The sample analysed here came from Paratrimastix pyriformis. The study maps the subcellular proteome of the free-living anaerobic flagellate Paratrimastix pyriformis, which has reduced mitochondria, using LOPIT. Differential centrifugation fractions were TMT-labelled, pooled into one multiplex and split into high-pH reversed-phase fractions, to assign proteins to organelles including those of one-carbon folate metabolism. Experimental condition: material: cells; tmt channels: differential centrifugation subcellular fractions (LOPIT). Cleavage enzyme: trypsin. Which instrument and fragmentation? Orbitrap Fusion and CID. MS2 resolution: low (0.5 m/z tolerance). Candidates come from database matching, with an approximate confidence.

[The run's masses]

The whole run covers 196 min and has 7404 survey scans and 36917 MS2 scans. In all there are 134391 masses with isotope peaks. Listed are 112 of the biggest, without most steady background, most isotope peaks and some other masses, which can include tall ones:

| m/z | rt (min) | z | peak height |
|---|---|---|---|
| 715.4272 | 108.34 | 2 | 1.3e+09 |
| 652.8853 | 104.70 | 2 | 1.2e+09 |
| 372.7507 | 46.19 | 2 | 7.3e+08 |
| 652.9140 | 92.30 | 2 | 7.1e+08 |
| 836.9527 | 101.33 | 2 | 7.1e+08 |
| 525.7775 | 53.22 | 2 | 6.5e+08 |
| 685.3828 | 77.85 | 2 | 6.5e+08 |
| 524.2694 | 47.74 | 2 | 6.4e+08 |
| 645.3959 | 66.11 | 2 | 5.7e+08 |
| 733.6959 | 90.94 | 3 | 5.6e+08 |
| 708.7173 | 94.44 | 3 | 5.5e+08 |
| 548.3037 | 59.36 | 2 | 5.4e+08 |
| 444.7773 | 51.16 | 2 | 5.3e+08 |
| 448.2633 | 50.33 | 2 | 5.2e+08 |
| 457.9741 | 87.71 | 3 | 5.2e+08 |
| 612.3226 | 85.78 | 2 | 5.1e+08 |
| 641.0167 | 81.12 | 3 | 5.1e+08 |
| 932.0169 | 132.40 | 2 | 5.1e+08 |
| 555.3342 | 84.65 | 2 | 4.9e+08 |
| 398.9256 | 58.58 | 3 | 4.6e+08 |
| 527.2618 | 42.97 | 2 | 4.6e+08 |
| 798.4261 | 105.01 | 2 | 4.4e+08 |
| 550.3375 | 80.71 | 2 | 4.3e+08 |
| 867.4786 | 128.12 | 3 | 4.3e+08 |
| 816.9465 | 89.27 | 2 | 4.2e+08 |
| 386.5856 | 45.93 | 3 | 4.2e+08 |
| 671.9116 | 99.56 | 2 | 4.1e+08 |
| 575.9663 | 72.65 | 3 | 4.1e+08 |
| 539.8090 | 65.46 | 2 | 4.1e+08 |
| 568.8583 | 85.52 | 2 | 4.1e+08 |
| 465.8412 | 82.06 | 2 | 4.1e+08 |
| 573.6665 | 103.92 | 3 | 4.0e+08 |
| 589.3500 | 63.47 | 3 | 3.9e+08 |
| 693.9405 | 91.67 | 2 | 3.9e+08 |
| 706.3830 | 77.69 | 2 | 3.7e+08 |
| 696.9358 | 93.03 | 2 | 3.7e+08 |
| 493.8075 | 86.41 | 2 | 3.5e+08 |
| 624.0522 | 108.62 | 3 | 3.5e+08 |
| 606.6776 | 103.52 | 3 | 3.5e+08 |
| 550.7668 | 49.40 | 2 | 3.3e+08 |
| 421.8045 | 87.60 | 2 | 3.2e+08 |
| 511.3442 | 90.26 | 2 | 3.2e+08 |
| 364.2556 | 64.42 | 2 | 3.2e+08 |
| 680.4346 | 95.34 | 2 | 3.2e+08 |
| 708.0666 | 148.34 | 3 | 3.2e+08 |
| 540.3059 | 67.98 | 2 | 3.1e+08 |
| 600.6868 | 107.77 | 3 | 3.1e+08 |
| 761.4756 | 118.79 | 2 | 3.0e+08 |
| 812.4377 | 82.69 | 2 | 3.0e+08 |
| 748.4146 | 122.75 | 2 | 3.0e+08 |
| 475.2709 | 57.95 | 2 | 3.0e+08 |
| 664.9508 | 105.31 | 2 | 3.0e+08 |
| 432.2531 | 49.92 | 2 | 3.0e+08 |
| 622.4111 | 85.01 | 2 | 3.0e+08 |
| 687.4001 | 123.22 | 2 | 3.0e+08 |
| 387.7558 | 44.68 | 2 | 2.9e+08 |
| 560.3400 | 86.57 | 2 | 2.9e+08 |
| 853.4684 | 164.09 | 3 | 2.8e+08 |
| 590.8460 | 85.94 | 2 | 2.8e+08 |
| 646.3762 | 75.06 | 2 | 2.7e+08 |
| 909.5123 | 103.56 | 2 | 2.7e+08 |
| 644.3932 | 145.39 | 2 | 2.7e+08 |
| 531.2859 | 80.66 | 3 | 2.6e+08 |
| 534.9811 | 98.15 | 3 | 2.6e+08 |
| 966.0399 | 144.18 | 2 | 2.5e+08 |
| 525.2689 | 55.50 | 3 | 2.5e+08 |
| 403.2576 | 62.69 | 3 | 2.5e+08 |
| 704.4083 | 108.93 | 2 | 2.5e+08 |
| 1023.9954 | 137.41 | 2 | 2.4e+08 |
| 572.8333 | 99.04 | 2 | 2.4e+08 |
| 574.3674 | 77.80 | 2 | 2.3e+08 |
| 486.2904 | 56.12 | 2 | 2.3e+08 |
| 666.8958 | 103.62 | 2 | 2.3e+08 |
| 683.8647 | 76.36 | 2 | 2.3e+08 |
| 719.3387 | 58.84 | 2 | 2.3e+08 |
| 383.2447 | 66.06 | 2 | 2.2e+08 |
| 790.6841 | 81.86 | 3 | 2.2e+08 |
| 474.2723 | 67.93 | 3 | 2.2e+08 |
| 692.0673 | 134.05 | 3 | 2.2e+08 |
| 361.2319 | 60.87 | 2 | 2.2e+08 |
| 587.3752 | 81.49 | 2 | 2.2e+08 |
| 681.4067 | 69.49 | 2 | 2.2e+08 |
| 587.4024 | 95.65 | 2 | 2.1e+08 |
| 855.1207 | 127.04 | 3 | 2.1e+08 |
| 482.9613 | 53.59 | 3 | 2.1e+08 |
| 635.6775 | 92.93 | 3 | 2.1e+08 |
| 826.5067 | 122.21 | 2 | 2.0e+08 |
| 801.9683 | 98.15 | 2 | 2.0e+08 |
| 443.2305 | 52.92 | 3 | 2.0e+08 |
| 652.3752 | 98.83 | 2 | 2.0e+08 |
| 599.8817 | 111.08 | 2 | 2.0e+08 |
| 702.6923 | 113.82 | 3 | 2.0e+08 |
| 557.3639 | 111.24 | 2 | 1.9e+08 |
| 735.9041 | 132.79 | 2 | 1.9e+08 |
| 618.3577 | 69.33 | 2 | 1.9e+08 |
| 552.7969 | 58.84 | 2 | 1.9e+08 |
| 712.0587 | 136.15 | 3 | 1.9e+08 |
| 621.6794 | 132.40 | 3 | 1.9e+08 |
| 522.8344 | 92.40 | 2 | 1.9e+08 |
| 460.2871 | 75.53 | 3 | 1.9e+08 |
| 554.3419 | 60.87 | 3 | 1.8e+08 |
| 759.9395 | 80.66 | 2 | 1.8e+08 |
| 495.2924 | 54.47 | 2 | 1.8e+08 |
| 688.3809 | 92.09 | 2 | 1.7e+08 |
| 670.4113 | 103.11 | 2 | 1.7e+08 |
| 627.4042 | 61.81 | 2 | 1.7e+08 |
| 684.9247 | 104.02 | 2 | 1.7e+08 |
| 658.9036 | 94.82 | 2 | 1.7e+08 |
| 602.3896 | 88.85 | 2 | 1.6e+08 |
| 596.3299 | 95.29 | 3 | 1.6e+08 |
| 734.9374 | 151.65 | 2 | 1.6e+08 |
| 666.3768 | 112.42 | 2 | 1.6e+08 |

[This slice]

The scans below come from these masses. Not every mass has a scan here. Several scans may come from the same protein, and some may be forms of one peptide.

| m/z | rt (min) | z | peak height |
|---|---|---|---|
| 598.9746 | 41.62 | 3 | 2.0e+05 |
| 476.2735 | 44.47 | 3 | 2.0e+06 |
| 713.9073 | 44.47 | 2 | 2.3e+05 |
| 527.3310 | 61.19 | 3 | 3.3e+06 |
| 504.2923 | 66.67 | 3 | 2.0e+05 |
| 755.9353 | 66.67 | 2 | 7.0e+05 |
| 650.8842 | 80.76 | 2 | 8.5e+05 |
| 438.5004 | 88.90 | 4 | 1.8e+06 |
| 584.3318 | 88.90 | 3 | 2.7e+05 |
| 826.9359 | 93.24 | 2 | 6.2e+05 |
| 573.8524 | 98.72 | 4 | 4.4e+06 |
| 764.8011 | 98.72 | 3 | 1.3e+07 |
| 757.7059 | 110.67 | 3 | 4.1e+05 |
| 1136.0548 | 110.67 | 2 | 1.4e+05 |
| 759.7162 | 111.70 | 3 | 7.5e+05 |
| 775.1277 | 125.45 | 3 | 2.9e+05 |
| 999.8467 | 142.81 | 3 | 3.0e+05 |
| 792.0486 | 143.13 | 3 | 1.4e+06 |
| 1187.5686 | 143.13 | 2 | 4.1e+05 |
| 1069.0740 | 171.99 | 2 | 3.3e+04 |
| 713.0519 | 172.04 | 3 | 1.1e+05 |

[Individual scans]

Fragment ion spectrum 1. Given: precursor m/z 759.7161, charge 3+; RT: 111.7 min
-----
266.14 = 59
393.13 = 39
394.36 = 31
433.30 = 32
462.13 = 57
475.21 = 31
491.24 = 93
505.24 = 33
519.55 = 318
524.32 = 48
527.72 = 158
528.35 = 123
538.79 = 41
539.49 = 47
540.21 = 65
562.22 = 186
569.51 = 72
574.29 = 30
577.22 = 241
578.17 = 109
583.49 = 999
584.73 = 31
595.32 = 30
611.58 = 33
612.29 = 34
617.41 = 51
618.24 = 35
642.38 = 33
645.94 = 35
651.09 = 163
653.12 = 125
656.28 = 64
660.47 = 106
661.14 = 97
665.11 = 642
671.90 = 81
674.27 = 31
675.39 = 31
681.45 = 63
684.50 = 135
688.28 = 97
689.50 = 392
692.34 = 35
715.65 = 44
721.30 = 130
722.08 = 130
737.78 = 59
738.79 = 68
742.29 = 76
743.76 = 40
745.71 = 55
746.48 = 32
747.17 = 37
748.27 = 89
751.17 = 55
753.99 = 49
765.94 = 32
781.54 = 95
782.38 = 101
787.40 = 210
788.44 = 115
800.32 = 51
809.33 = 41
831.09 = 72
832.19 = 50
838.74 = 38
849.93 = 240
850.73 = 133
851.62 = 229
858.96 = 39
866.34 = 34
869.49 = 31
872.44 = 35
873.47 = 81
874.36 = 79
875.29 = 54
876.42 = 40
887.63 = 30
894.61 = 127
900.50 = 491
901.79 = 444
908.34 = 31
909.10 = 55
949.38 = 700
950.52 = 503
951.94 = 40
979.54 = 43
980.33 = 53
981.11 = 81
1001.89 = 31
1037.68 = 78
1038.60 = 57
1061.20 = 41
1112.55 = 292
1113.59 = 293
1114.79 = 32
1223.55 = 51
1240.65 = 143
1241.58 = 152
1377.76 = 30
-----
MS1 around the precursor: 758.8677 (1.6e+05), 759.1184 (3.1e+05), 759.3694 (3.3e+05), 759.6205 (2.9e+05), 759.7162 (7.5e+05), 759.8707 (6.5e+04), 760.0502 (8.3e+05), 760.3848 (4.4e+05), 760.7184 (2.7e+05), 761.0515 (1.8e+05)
Proposed sequence: [+229.1629]-AFEPLLHQYPC[+57.0215]TEWTR
Posterior probability: 99%
Other contenders: none
Labelled peaks:
m/z 462.13: y(3)
m/z 692.34: y(5)
m/z 949.38: y(7)
m/z 475.21: y(7)^2+
m/z 1112.55: y(8)
m/z 1240.65: y(9)
m/z 689.50: y(10)^2+
m/z 577.22: b(3)
m/z 787.40: b(5)
m/z 900.50: b(6)
m/z 1037.68: b(7)
m/z 519.55: b(7)^2+
m/z 583.49: b(8)^2+
m/z 665.11: b(9)^2+
m/z 578.17: b(3) isotope
m/z 788.44: b(5) isotope
m/z 950.52: y(7) isotope
m/z 1038.60: b(7) isotope

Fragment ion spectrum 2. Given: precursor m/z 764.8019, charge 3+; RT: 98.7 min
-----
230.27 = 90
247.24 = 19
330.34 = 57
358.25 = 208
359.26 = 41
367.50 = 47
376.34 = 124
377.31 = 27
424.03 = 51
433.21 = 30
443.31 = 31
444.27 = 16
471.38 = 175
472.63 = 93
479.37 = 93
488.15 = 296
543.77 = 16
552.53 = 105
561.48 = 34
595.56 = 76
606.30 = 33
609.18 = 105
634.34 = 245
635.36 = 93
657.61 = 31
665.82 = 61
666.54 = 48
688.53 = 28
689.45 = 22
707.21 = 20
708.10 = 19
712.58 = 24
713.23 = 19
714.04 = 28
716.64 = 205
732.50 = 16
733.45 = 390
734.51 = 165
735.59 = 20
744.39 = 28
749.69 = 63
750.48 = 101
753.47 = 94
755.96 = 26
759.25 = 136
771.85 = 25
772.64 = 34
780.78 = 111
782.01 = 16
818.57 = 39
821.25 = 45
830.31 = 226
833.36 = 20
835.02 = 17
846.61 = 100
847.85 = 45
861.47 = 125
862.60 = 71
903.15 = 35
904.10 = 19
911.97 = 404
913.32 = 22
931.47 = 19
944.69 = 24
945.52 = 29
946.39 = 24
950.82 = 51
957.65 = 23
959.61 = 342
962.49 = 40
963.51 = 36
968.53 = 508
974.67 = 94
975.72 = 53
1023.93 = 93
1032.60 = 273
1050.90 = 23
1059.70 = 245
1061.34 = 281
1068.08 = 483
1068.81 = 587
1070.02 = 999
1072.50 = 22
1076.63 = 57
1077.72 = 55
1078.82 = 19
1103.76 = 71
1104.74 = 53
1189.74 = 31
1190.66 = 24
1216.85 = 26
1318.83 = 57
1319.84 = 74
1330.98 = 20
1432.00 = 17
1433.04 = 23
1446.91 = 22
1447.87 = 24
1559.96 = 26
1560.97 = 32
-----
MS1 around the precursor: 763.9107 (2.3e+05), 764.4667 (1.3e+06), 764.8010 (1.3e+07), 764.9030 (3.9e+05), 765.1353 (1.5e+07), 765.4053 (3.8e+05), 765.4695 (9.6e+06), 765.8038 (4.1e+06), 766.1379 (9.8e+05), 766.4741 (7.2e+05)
Proposed sequence: [+229.1629]-QLYVQTNLEQIK[+229.1629]K[+229.1629]
Posterior probability: 99%
Other contenders: none
Labelled peaks:
m/z 376.34: y(1)
m/z 846.61: y(3)
m/z 974.67: y(4)
m/z 488.15: y(4)^2+
m/z 1103.76: y(5)
m/z 552.53: y(5)^2+
m/z 1216.85: y(6)
m/z 609.18: y(6)^2+
m/z 1330.98: y(7)
m/z 716.64: y(8)^2+
m/z 830.31: y(10)^2+
m/z 911.97: y(11)^2+
m/z 968.53: y(12)^2+
m/z 358.25: b(1)
m/z 471.38: b(2)
m/z 634.34: b(3)
m/z 861.47: b(5)
m/z 962.49: b(6)
m/z 1076.63: b(7)
m/z 1189.74: b(8)
m/z 1318.83: b(9)
m/z 1446.91: b(10)
m/z 957.65: y(4)-17
m/z 945.52: b(6)-17
m/z 443.31: a(2)
m/z 606.30: a(3)
m/z 733.45: b(4) or y(2)
m/z 780.78: y(9)^2+ or b(11)^2+
m/z 377.31: y(1) isotope
m/z 635.36: b(3) isotope
m/z 862.60: b(5) isotope
m/z 975.72: y(4) isotope
m/z 1104.74: y(5) isotope
m/z 1190.66: b(8) isotope
m/z 1447.87: b(10) isotope

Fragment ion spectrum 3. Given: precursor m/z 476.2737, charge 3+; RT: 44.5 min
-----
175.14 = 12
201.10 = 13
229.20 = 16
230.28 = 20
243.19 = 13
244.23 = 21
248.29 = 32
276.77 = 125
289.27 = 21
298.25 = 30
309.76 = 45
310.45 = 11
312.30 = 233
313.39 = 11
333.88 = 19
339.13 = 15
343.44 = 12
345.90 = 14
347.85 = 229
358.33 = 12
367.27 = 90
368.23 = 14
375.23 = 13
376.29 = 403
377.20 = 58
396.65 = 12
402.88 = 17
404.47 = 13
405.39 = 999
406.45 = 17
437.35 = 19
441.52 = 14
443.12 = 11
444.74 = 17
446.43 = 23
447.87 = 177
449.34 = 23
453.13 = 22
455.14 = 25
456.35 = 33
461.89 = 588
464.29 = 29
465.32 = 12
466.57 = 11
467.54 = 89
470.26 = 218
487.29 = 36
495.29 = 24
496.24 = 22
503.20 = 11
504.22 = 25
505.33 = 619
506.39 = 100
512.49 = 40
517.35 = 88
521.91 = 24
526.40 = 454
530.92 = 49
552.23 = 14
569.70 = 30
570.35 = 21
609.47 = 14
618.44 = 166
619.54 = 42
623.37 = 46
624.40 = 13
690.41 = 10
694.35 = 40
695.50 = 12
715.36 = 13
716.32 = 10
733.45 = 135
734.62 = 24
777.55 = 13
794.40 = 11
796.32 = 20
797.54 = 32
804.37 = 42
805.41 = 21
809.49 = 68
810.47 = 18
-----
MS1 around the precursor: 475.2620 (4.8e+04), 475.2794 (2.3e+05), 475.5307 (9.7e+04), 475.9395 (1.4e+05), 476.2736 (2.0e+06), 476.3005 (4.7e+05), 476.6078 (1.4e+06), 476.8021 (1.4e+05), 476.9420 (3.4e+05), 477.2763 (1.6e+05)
Proposed sequence: [+229.1629]-HQGAADLEK[+229.1629]
Posterior probability: 99%
Other contenders: none
Labelled peaks:
m/z 376.29: y(1)
m/z 505.33: y(2)
m/z 618.44: y(3)
m/z 309.76: y(3)^2+
m/z 733.45: y(4)
m/z 530.92: y(8)^2+
m/z 495.29: b(2)
m/z 276.77: b(3)^2+
m/z 623.37: b(4)
m/z 312.30: b(4)^2+
m/z 694.35: b(5)
m/z 347.85: b(5)^2+
m/z 809.49: b(6)
m/z 405.39: b(6)^2+
m/z 461.89: b(7)^2+
m/z 526.40: b(8)^2+
m/z 487.29: y(2)-18
m/z 517.35: b(8)-18^2+
m/z 367.27: b(1) or y(4)^2+
m/z 470.26: parent-18^3+
m/z 377.20: y(1) isotope
m/z 506.39: y(2) isotope
m/z 619.54: y(3) isotope
m/z 624.40: b(4) isotope
m/z 695.50: b(5) isotope
m/z 734.62: y(4) isotope
m/z 810.47: b(6) isotope

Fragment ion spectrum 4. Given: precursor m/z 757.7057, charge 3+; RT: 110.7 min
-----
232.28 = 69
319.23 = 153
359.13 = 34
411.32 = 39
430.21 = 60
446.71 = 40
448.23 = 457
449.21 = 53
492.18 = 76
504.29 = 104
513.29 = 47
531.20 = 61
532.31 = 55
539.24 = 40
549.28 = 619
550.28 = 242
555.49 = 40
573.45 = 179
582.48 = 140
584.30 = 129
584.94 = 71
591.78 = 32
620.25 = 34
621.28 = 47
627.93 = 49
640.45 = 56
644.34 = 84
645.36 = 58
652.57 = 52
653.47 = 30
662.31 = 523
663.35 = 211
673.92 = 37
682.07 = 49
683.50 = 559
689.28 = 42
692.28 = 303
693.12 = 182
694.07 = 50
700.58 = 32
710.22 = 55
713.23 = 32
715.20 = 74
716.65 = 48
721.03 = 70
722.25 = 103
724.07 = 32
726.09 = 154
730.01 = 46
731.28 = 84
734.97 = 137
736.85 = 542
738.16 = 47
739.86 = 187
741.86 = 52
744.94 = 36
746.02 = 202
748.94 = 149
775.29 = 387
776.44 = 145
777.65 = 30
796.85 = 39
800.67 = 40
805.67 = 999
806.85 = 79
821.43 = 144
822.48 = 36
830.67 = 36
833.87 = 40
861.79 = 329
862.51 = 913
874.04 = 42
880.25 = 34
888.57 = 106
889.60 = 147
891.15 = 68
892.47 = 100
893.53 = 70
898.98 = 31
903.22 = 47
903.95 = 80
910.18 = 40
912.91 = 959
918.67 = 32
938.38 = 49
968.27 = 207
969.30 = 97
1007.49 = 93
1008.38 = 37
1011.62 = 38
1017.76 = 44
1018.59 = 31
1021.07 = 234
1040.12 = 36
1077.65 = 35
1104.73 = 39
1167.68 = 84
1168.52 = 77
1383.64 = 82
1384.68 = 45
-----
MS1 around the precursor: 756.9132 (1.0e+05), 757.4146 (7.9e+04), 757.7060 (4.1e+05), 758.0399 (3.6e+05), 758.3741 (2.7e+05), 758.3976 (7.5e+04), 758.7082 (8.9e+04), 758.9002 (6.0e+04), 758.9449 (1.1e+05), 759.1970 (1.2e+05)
Proposed sequence: [+229.1629]-YVEAEADC[+57.0215]SEILITESGR
Posterior probability: 99%
Other contenders: none
Labelled peaks:
m/z 232.28: y(2)
m/z 319.23: y(3)
m/z 448.23: y(4)
m/z 549.28: y(5)
m/z 662.31: y(6)
m/z 775.29: y(7)
m/z 888.57: y(8)
m/z 1104.73: y(10)
m/z 726.09: y(13)^2+
m/z 621.28: b(3)
m/z 821.43: b(5)
m/z 892.47: b(6)
m/z 1007.49: b(7)
m/z 504.29: b(7)^2+
m/z 584.30: b(8)^2+
m/z 627.93: b(9)^2+
m/z 1383.64: b(10)
m/z 692.28: b(10)^2+
m/z 748.94: b(11)^2+
m/z 805.67: b(12)^2+
m/z 861.79: b(13)^2+
m/z 912.91: b(14)^2+
m/z 430.21: y(4)-18
m/z 644.34: y(6)-18
m/z 683.50: b(10)-18^2+
m/z 739.86: b(11)-18^2+
m/z 968.27: b(15)-18^2+
m/z 903.95: b(14)-18^2+ or b(14)-17^2+
m/z 449.21: y(4) isotope
m/z 550.28: y(5) isotope
m/z 663.35: y(6) isotope
m/z 776.44: y(7) isotope
m/z 822.48: b(5) isotope
m/z 893.53: b(6) isotope
m/z 1008.38: b(7) isotope
m/z 1384.68: b(10) isotope

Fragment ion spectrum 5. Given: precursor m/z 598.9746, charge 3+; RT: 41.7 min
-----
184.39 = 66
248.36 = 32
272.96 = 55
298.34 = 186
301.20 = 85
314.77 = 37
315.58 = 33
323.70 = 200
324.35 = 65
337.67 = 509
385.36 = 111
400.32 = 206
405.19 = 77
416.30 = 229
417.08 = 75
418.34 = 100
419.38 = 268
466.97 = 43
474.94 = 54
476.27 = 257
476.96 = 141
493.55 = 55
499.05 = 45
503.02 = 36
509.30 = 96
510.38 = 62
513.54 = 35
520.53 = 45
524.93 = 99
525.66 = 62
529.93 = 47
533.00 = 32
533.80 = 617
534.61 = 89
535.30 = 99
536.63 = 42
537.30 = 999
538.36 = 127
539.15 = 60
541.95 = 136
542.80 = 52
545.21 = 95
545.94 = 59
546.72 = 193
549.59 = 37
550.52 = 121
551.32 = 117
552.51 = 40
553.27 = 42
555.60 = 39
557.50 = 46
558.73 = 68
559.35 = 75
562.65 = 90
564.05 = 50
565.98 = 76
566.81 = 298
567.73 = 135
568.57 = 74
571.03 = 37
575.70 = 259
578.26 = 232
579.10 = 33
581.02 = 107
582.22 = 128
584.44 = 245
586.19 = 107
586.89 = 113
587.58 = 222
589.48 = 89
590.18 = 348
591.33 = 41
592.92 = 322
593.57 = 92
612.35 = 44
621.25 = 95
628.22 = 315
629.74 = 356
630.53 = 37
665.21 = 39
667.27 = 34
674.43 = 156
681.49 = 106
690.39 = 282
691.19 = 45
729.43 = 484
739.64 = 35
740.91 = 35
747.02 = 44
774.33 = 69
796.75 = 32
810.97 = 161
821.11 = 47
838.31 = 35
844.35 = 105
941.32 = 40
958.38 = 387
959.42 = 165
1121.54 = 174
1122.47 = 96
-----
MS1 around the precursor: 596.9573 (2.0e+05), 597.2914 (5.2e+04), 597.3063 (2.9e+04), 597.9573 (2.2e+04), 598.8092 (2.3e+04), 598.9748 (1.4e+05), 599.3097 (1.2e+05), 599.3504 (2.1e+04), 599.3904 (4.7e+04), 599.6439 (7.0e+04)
Proposed sequence: [+229.1629]-AVHHYNDTPDLQR
Posterior probability: 99%
Other contenders: none
Labelled peaks:
m/z 416.30: y(3)
m/z 628.22: y(5)
m/z 729.43: y(6)
m/z 844.35: y(7)
m/z 958.38: y(8)
m/z 1121.54: y(9)
m/z 629.74: y(10)^2+
m/z 301.20: b(1)
m/z 400.32: b(2)
m/z 537.30: b(3)
m/z 674.43: b(4)
m/z 337.67: b(4)^2+
m/z 419.38: b(5)^2+
m/z 476.27: b(6)^2+
m/z 533.80: b(7)^2+
m/z 584.44: b(8)^2+
m/z 690.39: b(10)^2+
m/z 747.02: b(11)^2+
m/z 810.97: b(12)^2+
m/z 524.93: b(7)-18^2+
m/z 681.49: b(10)-18^2+
m/z 509.30: a(3)
m/z 592.92: parent-18^3+
m/z 538.36: b(3) isotope
m/z 959.42: y(8) isotope
m/z 1122.47: y(9) isotope

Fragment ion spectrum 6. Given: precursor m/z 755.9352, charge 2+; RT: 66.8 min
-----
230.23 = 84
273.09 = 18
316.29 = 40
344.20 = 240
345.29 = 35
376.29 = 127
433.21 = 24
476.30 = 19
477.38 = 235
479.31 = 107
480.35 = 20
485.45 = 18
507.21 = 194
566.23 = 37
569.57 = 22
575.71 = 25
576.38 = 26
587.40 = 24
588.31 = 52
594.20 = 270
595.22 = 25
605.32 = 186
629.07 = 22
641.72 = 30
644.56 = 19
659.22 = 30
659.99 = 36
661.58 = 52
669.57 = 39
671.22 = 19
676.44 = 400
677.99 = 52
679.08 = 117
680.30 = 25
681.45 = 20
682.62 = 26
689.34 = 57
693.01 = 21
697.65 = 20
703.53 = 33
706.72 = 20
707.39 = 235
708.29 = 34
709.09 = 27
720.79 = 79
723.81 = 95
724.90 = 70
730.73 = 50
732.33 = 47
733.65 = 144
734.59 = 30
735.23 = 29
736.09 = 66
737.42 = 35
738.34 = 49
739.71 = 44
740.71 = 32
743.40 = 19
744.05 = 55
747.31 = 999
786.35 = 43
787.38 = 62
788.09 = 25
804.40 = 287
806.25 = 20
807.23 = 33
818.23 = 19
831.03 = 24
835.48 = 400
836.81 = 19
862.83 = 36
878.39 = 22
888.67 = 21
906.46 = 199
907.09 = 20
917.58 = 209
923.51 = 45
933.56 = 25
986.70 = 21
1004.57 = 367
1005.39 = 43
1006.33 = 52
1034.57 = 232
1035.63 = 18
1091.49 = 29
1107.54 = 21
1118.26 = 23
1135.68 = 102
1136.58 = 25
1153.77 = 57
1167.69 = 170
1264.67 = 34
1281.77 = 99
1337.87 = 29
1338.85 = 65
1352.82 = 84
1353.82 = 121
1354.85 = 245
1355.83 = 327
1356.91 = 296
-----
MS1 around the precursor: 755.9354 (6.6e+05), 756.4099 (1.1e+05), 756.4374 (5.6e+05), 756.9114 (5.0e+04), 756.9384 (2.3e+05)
Proposed sequence: [+229.1629]-NYSLQAQTK[+229.1629]
Posterior probability: 99%
Other contenders: none
Labelled peaks:
m/z 376.29: y(1)
m/z 477.38: y(2)
m/z 605.32: y(3)
m/z 676.44: y(4)
m/z 804.40: y(5)
m/z 917.58: y(6)
m/z 1004.57: y(7)
m/z 1167.69: y(8)
m/z 344.20: b(1)
m/z 507.21: b(2)
m/z 594.20: b(3)
m/z 707.39: b(4)
m/z 835.48: b(5)
m/z 906.46: b(6)
m/z 1034.57: b(7)
m/z 1135.68: b(8)
m/z 587.40: y(3)-18
m/z 588.31: y(3)-17
m/z 787.38: y(5)-17
m/z 576.38: b(3)-18
m/z 689.34: b(4)-18
m/z 316.29: a(1)
m/z 479.31: a(2)
m/z 566.23: a(3)
m/z 747.31: parent-18^2+
m/z 595.22: b(3) isotope
m/z 708.29: b(4) isotope
m/z 1005.39: y(7) isotope
m/z 1035.63: b(7) isotope
m/z 1136.58: b(8) isotope

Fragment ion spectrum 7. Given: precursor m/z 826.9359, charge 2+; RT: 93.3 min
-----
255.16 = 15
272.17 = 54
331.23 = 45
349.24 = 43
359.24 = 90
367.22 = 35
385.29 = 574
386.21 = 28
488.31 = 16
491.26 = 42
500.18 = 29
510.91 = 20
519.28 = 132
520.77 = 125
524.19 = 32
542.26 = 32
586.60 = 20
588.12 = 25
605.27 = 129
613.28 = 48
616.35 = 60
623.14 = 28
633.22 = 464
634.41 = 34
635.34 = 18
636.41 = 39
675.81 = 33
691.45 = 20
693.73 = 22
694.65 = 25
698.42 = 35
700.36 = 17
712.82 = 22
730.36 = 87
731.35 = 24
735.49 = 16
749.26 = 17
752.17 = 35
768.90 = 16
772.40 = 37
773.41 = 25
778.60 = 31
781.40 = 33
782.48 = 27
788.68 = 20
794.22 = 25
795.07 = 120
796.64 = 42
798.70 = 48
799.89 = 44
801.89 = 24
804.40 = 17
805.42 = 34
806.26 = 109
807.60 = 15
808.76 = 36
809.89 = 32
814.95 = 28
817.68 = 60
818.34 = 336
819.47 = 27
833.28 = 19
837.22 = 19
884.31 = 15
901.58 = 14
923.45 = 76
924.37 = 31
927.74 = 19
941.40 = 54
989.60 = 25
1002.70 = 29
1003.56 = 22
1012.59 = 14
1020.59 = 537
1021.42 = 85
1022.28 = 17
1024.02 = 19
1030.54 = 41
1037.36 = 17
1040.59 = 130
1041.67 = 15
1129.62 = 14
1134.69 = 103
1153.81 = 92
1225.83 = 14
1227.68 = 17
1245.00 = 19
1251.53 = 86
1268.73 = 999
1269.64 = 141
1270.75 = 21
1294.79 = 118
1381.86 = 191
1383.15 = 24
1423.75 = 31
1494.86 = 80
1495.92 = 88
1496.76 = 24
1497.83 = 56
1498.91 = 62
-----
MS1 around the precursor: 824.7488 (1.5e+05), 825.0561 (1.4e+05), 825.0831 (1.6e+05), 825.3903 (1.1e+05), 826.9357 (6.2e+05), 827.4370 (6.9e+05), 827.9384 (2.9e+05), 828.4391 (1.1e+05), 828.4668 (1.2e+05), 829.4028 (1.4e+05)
Proposed sequence: [+229.1629]-EC[+57.0215]NPPNVIDIPR
Posterior probability: 99%
Other contenders: none
Labelled peaks:
m/z 272.17: y(2)
m/z 385.29: y(3)
m/z 500.18: y(4)
m/z 613.28: y(5)
m/z 1020.59: y(9)
m/z 1134.69: y(10)
m/z 1294.79: y(11)
m/z 359.24: b(1)
m/z 519.28: b(2)
m/z 633.22: b(3)
m/z 730.36: b(4)
m/z 941.40: b(6)
m/z 1040.59: b(7)
m/z 1153.81: b(8)
m/z 1268.73: b(9)
m/z 1381.86: b(10)
m/z 367.22: y(3)-18
m/z 1002.70: y(9)-18
m/z 616.35: b(3)-17
m/z 923.45: b(6)-18
m/z 1251.53: b(9)-17
m/z 331.23: a(1)
m/z 491.26: a(2)
m/z 605.27: a(3)
m/z 818.34: parent-18^2+
m/z 386.21: y(3) isotope
m/z 634.41: b(3) isotope
m/z 731.35: b(4) isotope
m/z 1021.42: y(9) isotope
m/z 1041.67: b(7) isotope
m/z 1269.64: b(9) isotope

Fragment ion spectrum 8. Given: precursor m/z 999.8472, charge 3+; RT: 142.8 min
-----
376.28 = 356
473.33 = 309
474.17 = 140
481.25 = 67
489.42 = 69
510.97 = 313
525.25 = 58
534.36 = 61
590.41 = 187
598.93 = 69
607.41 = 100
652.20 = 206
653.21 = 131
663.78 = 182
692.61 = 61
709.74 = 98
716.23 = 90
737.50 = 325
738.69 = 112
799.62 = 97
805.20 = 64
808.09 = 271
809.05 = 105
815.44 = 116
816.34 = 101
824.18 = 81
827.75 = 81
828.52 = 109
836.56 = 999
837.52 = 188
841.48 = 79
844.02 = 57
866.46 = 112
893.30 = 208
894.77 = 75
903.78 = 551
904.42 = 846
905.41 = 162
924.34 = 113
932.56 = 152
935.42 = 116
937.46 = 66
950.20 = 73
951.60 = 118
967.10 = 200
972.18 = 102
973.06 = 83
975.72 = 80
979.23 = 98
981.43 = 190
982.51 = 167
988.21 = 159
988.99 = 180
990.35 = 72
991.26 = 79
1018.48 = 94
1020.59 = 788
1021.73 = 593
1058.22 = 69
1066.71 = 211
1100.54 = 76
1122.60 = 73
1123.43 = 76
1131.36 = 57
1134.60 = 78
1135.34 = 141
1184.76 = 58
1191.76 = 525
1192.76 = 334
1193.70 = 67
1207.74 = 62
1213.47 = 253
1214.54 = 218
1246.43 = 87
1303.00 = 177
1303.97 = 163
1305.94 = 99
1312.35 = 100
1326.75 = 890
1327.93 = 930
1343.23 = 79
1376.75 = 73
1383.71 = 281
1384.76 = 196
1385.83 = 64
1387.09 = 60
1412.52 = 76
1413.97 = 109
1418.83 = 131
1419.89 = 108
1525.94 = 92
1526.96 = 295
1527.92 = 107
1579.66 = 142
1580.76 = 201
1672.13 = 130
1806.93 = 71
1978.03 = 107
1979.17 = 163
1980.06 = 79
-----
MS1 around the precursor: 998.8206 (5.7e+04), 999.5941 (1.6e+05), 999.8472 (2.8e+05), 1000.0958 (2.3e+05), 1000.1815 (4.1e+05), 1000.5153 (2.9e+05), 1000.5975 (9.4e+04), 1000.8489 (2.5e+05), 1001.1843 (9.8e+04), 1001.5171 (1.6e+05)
Proposed sequence: [+229.1629]-MM[+15.9949]NNTNDFIGPVNLGNPGEFTIK[+229.1629]
Posterior probability: 65%
Other contenders: [+229.1629]-M[+15.9949]MNNTNDFIGPVNLGNPGEFTIK[+229.1629] [35%]
The site of the modification is ambiguous.
Labelled peaks, assuming the first:
m/z 376.28: y(1)
m/z 489.42: y(2)
m/z 590.41: y(3)
m/z 737.50: y(4)
m/z 866.46: y(5)
m/z 1020.59: y(7)
m/z 510.97: y(7)^2+
m/z 1134.60: y(8)
m/z 1191.76: y(9)
m/z 1418.83: y(11)
m/z 808.09: y(13)^2+
m/z 836.56: y(14)^2+
m/z 893.30: y(15)^2+
m/z 951.60: b(6)
m/z 1213.47: b(8)
m/z 607.41: b(8)^2+
m/z 1326.75: b(9)
m/z 1383.71: b(10)
m/z 1579.66: b(12)
m/z 1806.93: b(14)
m/z 904.42: b(14)^2+
m/z 932.56: b(15)^2+
m/z 1978.03: b(16)
m/z 1066.71: b(18)^2+
m/z 827.75: y(14)-18^2+
m/z 738.69: y(4) isotope
m/z 1021.73: y(7) isotope
m/z 1192.76: y(9) isotope
m/z 1214.54: b(8) isotope
m/z 1327.93: b(9) isotope
m/z 1384.76: b(10) isotope
m/z 1419.89: y(11) isotope

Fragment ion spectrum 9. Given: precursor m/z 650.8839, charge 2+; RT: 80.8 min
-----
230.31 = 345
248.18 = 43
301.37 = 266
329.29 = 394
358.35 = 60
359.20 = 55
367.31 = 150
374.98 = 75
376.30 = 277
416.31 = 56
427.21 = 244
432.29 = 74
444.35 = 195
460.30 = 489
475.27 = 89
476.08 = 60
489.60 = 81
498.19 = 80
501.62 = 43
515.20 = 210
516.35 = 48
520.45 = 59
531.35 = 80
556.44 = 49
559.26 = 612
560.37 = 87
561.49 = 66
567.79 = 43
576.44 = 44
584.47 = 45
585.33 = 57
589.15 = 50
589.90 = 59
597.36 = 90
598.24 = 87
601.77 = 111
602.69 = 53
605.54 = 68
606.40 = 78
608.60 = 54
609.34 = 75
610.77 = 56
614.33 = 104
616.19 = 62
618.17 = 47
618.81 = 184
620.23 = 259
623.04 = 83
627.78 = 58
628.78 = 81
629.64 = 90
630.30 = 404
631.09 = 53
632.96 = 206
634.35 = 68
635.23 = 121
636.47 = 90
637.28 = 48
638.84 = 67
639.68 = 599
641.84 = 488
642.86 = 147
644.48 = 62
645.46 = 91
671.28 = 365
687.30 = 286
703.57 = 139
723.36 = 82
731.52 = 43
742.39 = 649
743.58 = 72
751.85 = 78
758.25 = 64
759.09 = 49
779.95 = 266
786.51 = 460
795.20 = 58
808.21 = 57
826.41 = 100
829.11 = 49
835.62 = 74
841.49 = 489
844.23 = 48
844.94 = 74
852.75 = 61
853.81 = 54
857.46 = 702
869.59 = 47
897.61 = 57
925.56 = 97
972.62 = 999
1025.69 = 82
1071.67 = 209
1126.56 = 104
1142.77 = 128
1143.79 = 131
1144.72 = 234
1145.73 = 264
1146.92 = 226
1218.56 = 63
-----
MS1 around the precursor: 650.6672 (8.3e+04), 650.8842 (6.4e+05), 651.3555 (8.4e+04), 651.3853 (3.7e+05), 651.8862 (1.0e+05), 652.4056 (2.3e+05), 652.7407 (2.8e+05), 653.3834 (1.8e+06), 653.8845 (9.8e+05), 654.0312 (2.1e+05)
Proposed sequence: [+229.1629]-VMVAGVAPATR
Posterior probability: 99%
Other contenders: none
Labelled peaks:
m/z 444.35: y(4)
m/z 515.20: y(5)
m/z 614.33: y(6)
m/z 671.28: y(7)
m/z 742.39: y(8)
m/z 841.49: y(9)
m/z 972.62: y(10)
m/z 329.29: b(1)
m/z 460.30: b(2)
m/z 559.26: b(3)
m/z 630.30: b(4)
m/z 687.30: b(5)
m/z 786.51: b(6)
m/z 857.46: b(7)
m/z 1025.69: b(9)
m/z 1126.56: b(10)
m/z 427.21: y(4)-17
m/z 498.19: y(5)-17
m/z 597.36: y(6)-17
m/z 301.37: a(1)
m/z 432.29: a(2)
m/z 531.35: a(3)
m/z 641.84: parent-18^2+
m/z 516.35: y(5) isotope
m/z 560.37: b(3) isotope
m/z 743.58: y(8) isotope

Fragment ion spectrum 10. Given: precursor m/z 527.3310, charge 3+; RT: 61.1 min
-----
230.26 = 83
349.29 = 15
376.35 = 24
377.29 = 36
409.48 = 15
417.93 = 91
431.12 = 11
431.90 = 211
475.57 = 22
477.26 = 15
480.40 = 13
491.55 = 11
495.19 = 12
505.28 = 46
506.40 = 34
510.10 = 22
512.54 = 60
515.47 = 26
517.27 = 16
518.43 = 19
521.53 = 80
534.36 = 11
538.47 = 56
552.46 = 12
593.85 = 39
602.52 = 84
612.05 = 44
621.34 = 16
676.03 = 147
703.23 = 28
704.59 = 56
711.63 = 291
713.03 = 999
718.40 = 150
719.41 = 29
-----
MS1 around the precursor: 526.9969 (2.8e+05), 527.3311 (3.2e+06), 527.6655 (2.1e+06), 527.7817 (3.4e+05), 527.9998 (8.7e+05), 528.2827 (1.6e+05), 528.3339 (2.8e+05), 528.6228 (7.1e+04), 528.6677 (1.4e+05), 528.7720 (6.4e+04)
Proposed sequence: [+229.1629]-FQK[+229.1629]PSGTK[+229.1629]
Posterior probability: 99%
Other contenders: none
Labelled peaks:
m/z 376.35: y(1)
m/z 718.40: y(5)
m/z 538.47: y(6)^2+
m/z 602.52: y(7)^2+
m/z 377.29: b(1)
m/z 505.28: b(2)
m/z 431.90: b(3)^2+
m/z 521.53: parent-18^3+
m/z 719.41: y(5) isotope

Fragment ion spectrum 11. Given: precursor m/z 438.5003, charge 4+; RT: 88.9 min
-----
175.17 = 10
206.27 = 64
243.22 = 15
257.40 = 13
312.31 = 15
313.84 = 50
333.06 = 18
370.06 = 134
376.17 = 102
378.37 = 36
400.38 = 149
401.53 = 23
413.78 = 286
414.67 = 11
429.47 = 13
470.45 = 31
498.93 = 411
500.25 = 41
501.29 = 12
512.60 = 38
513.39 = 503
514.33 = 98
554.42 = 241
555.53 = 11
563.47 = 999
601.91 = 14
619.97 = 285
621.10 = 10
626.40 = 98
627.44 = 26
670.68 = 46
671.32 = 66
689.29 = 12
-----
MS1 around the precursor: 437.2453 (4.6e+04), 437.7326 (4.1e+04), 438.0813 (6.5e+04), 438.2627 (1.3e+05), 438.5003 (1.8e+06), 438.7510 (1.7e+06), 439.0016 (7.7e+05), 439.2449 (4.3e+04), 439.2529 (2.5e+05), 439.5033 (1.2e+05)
Proposed sequence: [+229.1629]-GLLIEGIHYDVHR
Posterior probability: 99%
Other contenders: none
Labelled peaks:
m/z 206.27: y(3)^2+
m/z 470.45: y(7)^2+
m/z 498.93: y(8)^2+
m/z 563.47: y(9)^2+
m/z 376.17: y(9)^3+
m/z 619.97: y(10)^2+
m/z 400.38: b(2)
m/z 513.39: b(3)
m/z 626.40: b(4)
m/z 554.42: y(9)-18^2+
m/z 370.06: y(9)-18^3+
m/z 413.78: y(6)^2+ or y(10)^3+
m/z 401.53: b(2) isotope
m/z 514.33: b(3) isotope
m/z 627.44: b(4) isotope

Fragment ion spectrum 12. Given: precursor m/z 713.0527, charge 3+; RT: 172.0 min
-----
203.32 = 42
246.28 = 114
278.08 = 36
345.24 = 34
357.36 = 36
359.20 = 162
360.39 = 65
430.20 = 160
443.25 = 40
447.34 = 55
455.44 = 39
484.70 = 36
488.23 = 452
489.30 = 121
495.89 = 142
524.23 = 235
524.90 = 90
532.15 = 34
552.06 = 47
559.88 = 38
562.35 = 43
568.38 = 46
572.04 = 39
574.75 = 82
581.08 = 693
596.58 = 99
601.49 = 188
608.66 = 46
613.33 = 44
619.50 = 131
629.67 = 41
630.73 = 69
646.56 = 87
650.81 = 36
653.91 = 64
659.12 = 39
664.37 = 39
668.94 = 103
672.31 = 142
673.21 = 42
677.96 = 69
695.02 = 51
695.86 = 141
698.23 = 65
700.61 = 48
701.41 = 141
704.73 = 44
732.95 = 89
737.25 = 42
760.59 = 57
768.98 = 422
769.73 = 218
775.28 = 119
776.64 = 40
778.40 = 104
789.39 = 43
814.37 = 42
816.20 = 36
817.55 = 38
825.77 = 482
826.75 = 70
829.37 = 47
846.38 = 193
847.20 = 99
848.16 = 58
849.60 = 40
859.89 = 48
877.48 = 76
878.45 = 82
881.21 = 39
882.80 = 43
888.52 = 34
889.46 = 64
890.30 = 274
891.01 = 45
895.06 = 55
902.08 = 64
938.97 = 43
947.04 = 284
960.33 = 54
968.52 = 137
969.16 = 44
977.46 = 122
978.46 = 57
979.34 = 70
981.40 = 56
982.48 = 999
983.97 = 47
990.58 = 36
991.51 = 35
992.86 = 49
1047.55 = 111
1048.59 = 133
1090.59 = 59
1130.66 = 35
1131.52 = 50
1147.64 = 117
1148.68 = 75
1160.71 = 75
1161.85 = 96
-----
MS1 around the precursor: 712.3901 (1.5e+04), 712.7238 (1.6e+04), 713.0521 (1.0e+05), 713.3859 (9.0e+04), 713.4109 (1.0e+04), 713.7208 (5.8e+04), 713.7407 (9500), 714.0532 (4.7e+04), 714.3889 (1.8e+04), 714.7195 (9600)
Proposed sequence: [+229.1629]-TMQTSVLGIMNMLELAR
Posterior probability: 99%
Other contenders: none
Labelled peaks:
m/z 246.28: y(2)
m/z 359.20: y(3)
m/z 488.23: y(4)
m/z 846.38: y(7)
m/z 977.46: y(8)
m/z 1090.59: y(9)
m/z 1147.64: y(10)
m/z 574.75: y(10)^2+
m/z 778.40: b(5)
m/z 877.48: b(6)
m/z 990.58: b(7)
m/z 495.89: b(7)^2+
m/z 1047.55: b(8)
m/z 524.23: b(8)^2+
m/z 1160.71: b(9)
m/z 581.08: b(9)^2+
m/z 646.56: b(10)^2+
m/z 768.98: b(12)^2+
m/z 825.77: b(13)^2+
m/z 890.30: b(14)^2+
m/z 982.48: b(16)^2+
m/z 562.35: a(3)
m/z 847.20: y(7) isotope
m/z 978.46: y(8) isotope
m/z 1148.68: y(10) isotope

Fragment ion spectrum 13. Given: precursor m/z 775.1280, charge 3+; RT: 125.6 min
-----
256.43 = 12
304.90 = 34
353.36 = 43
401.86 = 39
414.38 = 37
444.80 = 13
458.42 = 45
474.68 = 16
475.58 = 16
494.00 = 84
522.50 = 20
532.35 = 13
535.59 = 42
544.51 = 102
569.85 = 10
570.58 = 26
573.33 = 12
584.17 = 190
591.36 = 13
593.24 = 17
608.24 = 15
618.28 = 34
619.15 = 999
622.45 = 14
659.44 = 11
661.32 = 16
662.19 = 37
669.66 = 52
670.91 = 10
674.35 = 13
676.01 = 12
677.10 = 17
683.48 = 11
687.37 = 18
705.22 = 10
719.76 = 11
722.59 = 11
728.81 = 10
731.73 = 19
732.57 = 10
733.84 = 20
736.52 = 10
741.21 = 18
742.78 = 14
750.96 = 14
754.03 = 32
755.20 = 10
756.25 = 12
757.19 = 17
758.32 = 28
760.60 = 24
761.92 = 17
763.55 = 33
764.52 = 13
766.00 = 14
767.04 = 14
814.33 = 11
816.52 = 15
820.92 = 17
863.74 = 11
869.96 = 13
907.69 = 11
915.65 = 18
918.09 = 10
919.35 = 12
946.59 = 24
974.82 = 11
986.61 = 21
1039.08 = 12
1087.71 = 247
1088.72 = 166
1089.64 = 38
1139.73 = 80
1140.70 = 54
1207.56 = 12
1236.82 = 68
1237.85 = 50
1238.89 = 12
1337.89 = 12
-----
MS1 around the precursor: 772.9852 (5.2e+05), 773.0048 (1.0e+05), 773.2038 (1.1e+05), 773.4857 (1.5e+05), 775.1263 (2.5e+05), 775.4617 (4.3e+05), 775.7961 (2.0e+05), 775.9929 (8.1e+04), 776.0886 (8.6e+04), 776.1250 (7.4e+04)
Proposed sequence: [+229.1629]-ALPPPPLATPPPEPTLEK[+229.1629]
Posterior probability: 99%
Other contenders: none
Labelled peaks:
m/z 1139.73: y(8)
m/z 570.58: y(8)^2+
m/z 1236.82: y(9)
m/z 619.15: y(9)^2+
m/z 669.66: y(10)^2+
m/z 414.38: b(2)
m/z 304.90: b(4)^2+
m/z 353.36: b(5)^2+
m/z 401.86: b(6)^2+
m/z 458.42: b(7)^2+
m/z 986.61: b(8)
m/z 494.00: b(8)^2+
m/z 1087.71: b(9)
m/z 544.51: b(9)^2+
m/z 946.59: y(16)-18^2+
m/z 535.59: b(9)-18^2+
m/z 584.17: b(10)-18^2+
m/z 1088.72: b(9) isotope
m/z 1140.70: y(8) isotope
m/z 1237.85: y(9) isotope

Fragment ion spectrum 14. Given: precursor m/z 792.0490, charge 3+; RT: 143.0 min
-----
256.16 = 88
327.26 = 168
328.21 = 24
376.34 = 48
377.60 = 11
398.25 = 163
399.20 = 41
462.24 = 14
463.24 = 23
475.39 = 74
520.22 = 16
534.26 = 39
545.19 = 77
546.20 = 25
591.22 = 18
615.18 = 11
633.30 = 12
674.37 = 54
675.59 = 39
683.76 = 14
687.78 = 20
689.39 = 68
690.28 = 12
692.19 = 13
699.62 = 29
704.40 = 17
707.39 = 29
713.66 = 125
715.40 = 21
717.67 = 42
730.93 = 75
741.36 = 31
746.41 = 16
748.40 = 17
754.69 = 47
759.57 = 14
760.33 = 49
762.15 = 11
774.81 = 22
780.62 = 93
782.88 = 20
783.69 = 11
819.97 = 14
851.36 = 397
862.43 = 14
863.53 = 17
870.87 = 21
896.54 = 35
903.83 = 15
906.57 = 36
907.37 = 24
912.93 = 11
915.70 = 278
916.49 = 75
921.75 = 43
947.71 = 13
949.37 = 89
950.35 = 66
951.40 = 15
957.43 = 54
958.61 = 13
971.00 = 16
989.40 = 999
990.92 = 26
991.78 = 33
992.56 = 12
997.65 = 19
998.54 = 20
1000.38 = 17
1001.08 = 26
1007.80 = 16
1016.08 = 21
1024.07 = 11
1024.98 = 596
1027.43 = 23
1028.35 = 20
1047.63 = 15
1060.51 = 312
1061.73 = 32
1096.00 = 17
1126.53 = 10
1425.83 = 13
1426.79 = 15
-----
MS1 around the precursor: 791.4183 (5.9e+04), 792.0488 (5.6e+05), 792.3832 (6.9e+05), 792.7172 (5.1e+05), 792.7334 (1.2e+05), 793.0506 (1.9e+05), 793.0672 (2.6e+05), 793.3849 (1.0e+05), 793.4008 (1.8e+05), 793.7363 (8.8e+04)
Against scan 1, this peptide measures about 97.00 Da heavier. Shared peaks include scan 1's y(7), y(7)^2+ and y(10)^2+. Moved by the same mass, divided by the ion's charge: scan 1's b(9)^2+ to 713.66 (b(13)^2+ here).
Proposed sequence: [+42.0106]-AAAAAFEPLLHQYPC[+57.0215]TEWTR
Posterior probability: 99%
Other contenders: none
Labelled peaks:
m/z 949.37: y(7)
m/z 475.39: y(7)^2+
m/z 689.39: y(10)^2+
m/z 851.36: y(13)^2+
m/z 915.70: y(14)^2+
m/z 989.40: y(15)^2+
m/z 1024.98: y(16)^2+
m/z 256.16: b(3)
m/z 327.26: b(4)
m/z 398.25: b(5)
m/z 545.19: b(6)
m/z 713.66: b(13)^2+
m/z 906.57: y(14)-18^2+
m/z 399.20: b(5) isotope
m/z 546.20: b(6) isotope
m/z 950.35: y(7) isotope

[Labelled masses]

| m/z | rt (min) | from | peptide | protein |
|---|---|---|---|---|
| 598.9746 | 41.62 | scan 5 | [+229.1629]-AVHHYNDTPDLQR | Iron hydrogenase (A0ABQ8UBZ0) |
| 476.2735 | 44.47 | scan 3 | [+229.1629]-HQGAADLEK[+229.1629] | Uncharacterized protein (A0ABQ8UB35) |
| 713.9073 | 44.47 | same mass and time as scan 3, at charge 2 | [+229.1629]-HQGAADLEK[+229.1629] | Uncharacterized protein (A0ABQ8UB35) |
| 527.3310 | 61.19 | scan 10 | [+229.1629]-FQK[+229.1629]PSGTK[+229.1629] | Profilin (A0ABQ8UGI4) |
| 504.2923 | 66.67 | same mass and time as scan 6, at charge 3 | [+229.1629]-NYSLQAQTK[+229.1629] | SET domain-containing protein (A0ABQ8UWG2) |
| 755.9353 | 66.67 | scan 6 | [+229.1629]-NYSLQAQTK[+229.1629] | SET domain-containing protein (A0ABQ8UWG2) |
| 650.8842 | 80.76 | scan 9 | [+229.1629]-VMVAGVAPATR | Iron hydrogenase (A0ABQ8UBZ0) |
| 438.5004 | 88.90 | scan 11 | [+229.1629]-GLLIEGIHYDVHR | Profilin (A0ABQ8UGI4) |
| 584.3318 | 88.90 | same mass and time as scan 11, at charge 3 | [+229.1629]-GLLIEGIHYDVHR | Profilin (A0ABQ8UGI4) |
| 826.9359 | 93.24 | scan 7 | [+229.1629]-EC[+57.0215]NPPNVIDIPR | Uncharacterized protein (A0ABQ8UB35) |
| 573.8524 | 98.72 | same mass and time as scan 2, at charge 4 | [+229.1629]-QLYVQTNLEQIK[+229.1629]K[+229.1629] | Response regulator (A0ABQ8UH70) |
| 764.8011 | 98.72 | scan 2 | [+229.1629]-QLYVQTNLEQIK[+229.1629]K[+229.1629] | Response regulator (A0ABQ8UH70) |
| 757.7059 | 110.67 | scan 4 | [+229.1629]-YVEAEADC[+57.0215]SEILITESGR | SET domain-containing protein (A0ABQ8UWG2) |
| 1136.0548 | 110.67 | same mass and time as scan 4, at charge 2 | [+229.1629]-YVEAEADC[+57.0215]SEILITESGR | SET domain-containing protein (A0ABQ8UWG2) |
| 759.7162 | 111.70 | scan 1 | [+229.1629]-AFEPLLHQYPC[+57.0215]TEWTR | Profilin (A0ABQ8UGI4) |
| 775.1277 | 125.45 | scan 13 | [+229.1629]-ALPPPPLATPPPEPTLEK[+229.1629] | Uncharacterized protein (A0ABQ8UB35) |
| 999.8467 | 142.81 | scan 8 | [+229.1629]-MM[+15.9949]NNTNDFIGPVNLGNPGEFTIK[+229.1629] (site uncertain) | UDP-glucuronic acid decarboxylase 1 (A0ABQ8U5L2) |
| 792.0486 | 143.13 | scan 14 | [+42.0106]-AAAAAFEPLLHQYPC[+57.0215]TEWTR | Profilin (A0ABQ8UGI4) |
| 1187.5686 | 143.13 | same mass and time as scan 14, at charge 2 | [+42.0106]-AAAAAFEPLLHQYPC[+57.0215]TEWTR | Profilin (A0ABQ8UGI4) |
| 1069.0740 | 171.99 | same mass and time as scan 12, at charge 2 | [+229.1629]-TMQTSVLGIMNMLELAR | UDP-glucuronic acid decarboxylase 1 (A0ABQ8U5L2) |
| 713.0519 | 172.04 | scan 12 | [+229.1629]-TMQTSVLGIMNMLELAR | UDP-glucuronic acid decarboxylase 1 (A0ABQ8U5L2) |

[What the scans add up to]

- Scans 1, 10, 11 and 14: 4 peptides of Profilin (PAPYR_8254, A0ABQ8UGI4). These scans cover residues 2-21, 60-72 and 96-103 of its 134 residues.
- Scans 3, 7 and 13: 3 peptides of Uncharacterized protein (PAPYR_10341, A0ABQ8UB35). These scans cover residues 246-254, 275-292 and 423-434 of its 830 residues.
- Scans 4 and 6: 2 peptides of SET domain-containing protein (PAPYR_1816, A0ABQ8UWG2). These scans cover residues 138-155 and 308-316 of its 604 residues.
- Scans 5 and 9: 2 peptides of Iron hydrogenase (PAPYR_8530, A0ABQ8UBZ0). These scans cover residues 162-174 and 274-284 of its 815 residues.
- Scans 8 and 12: 2 peptides of UDP-glucuronic acid decarboxylase 1 (PAPYR_10609, A0ABQ8U5L2). These scans cover residues 100-116 and 237-259 of its 336 residues.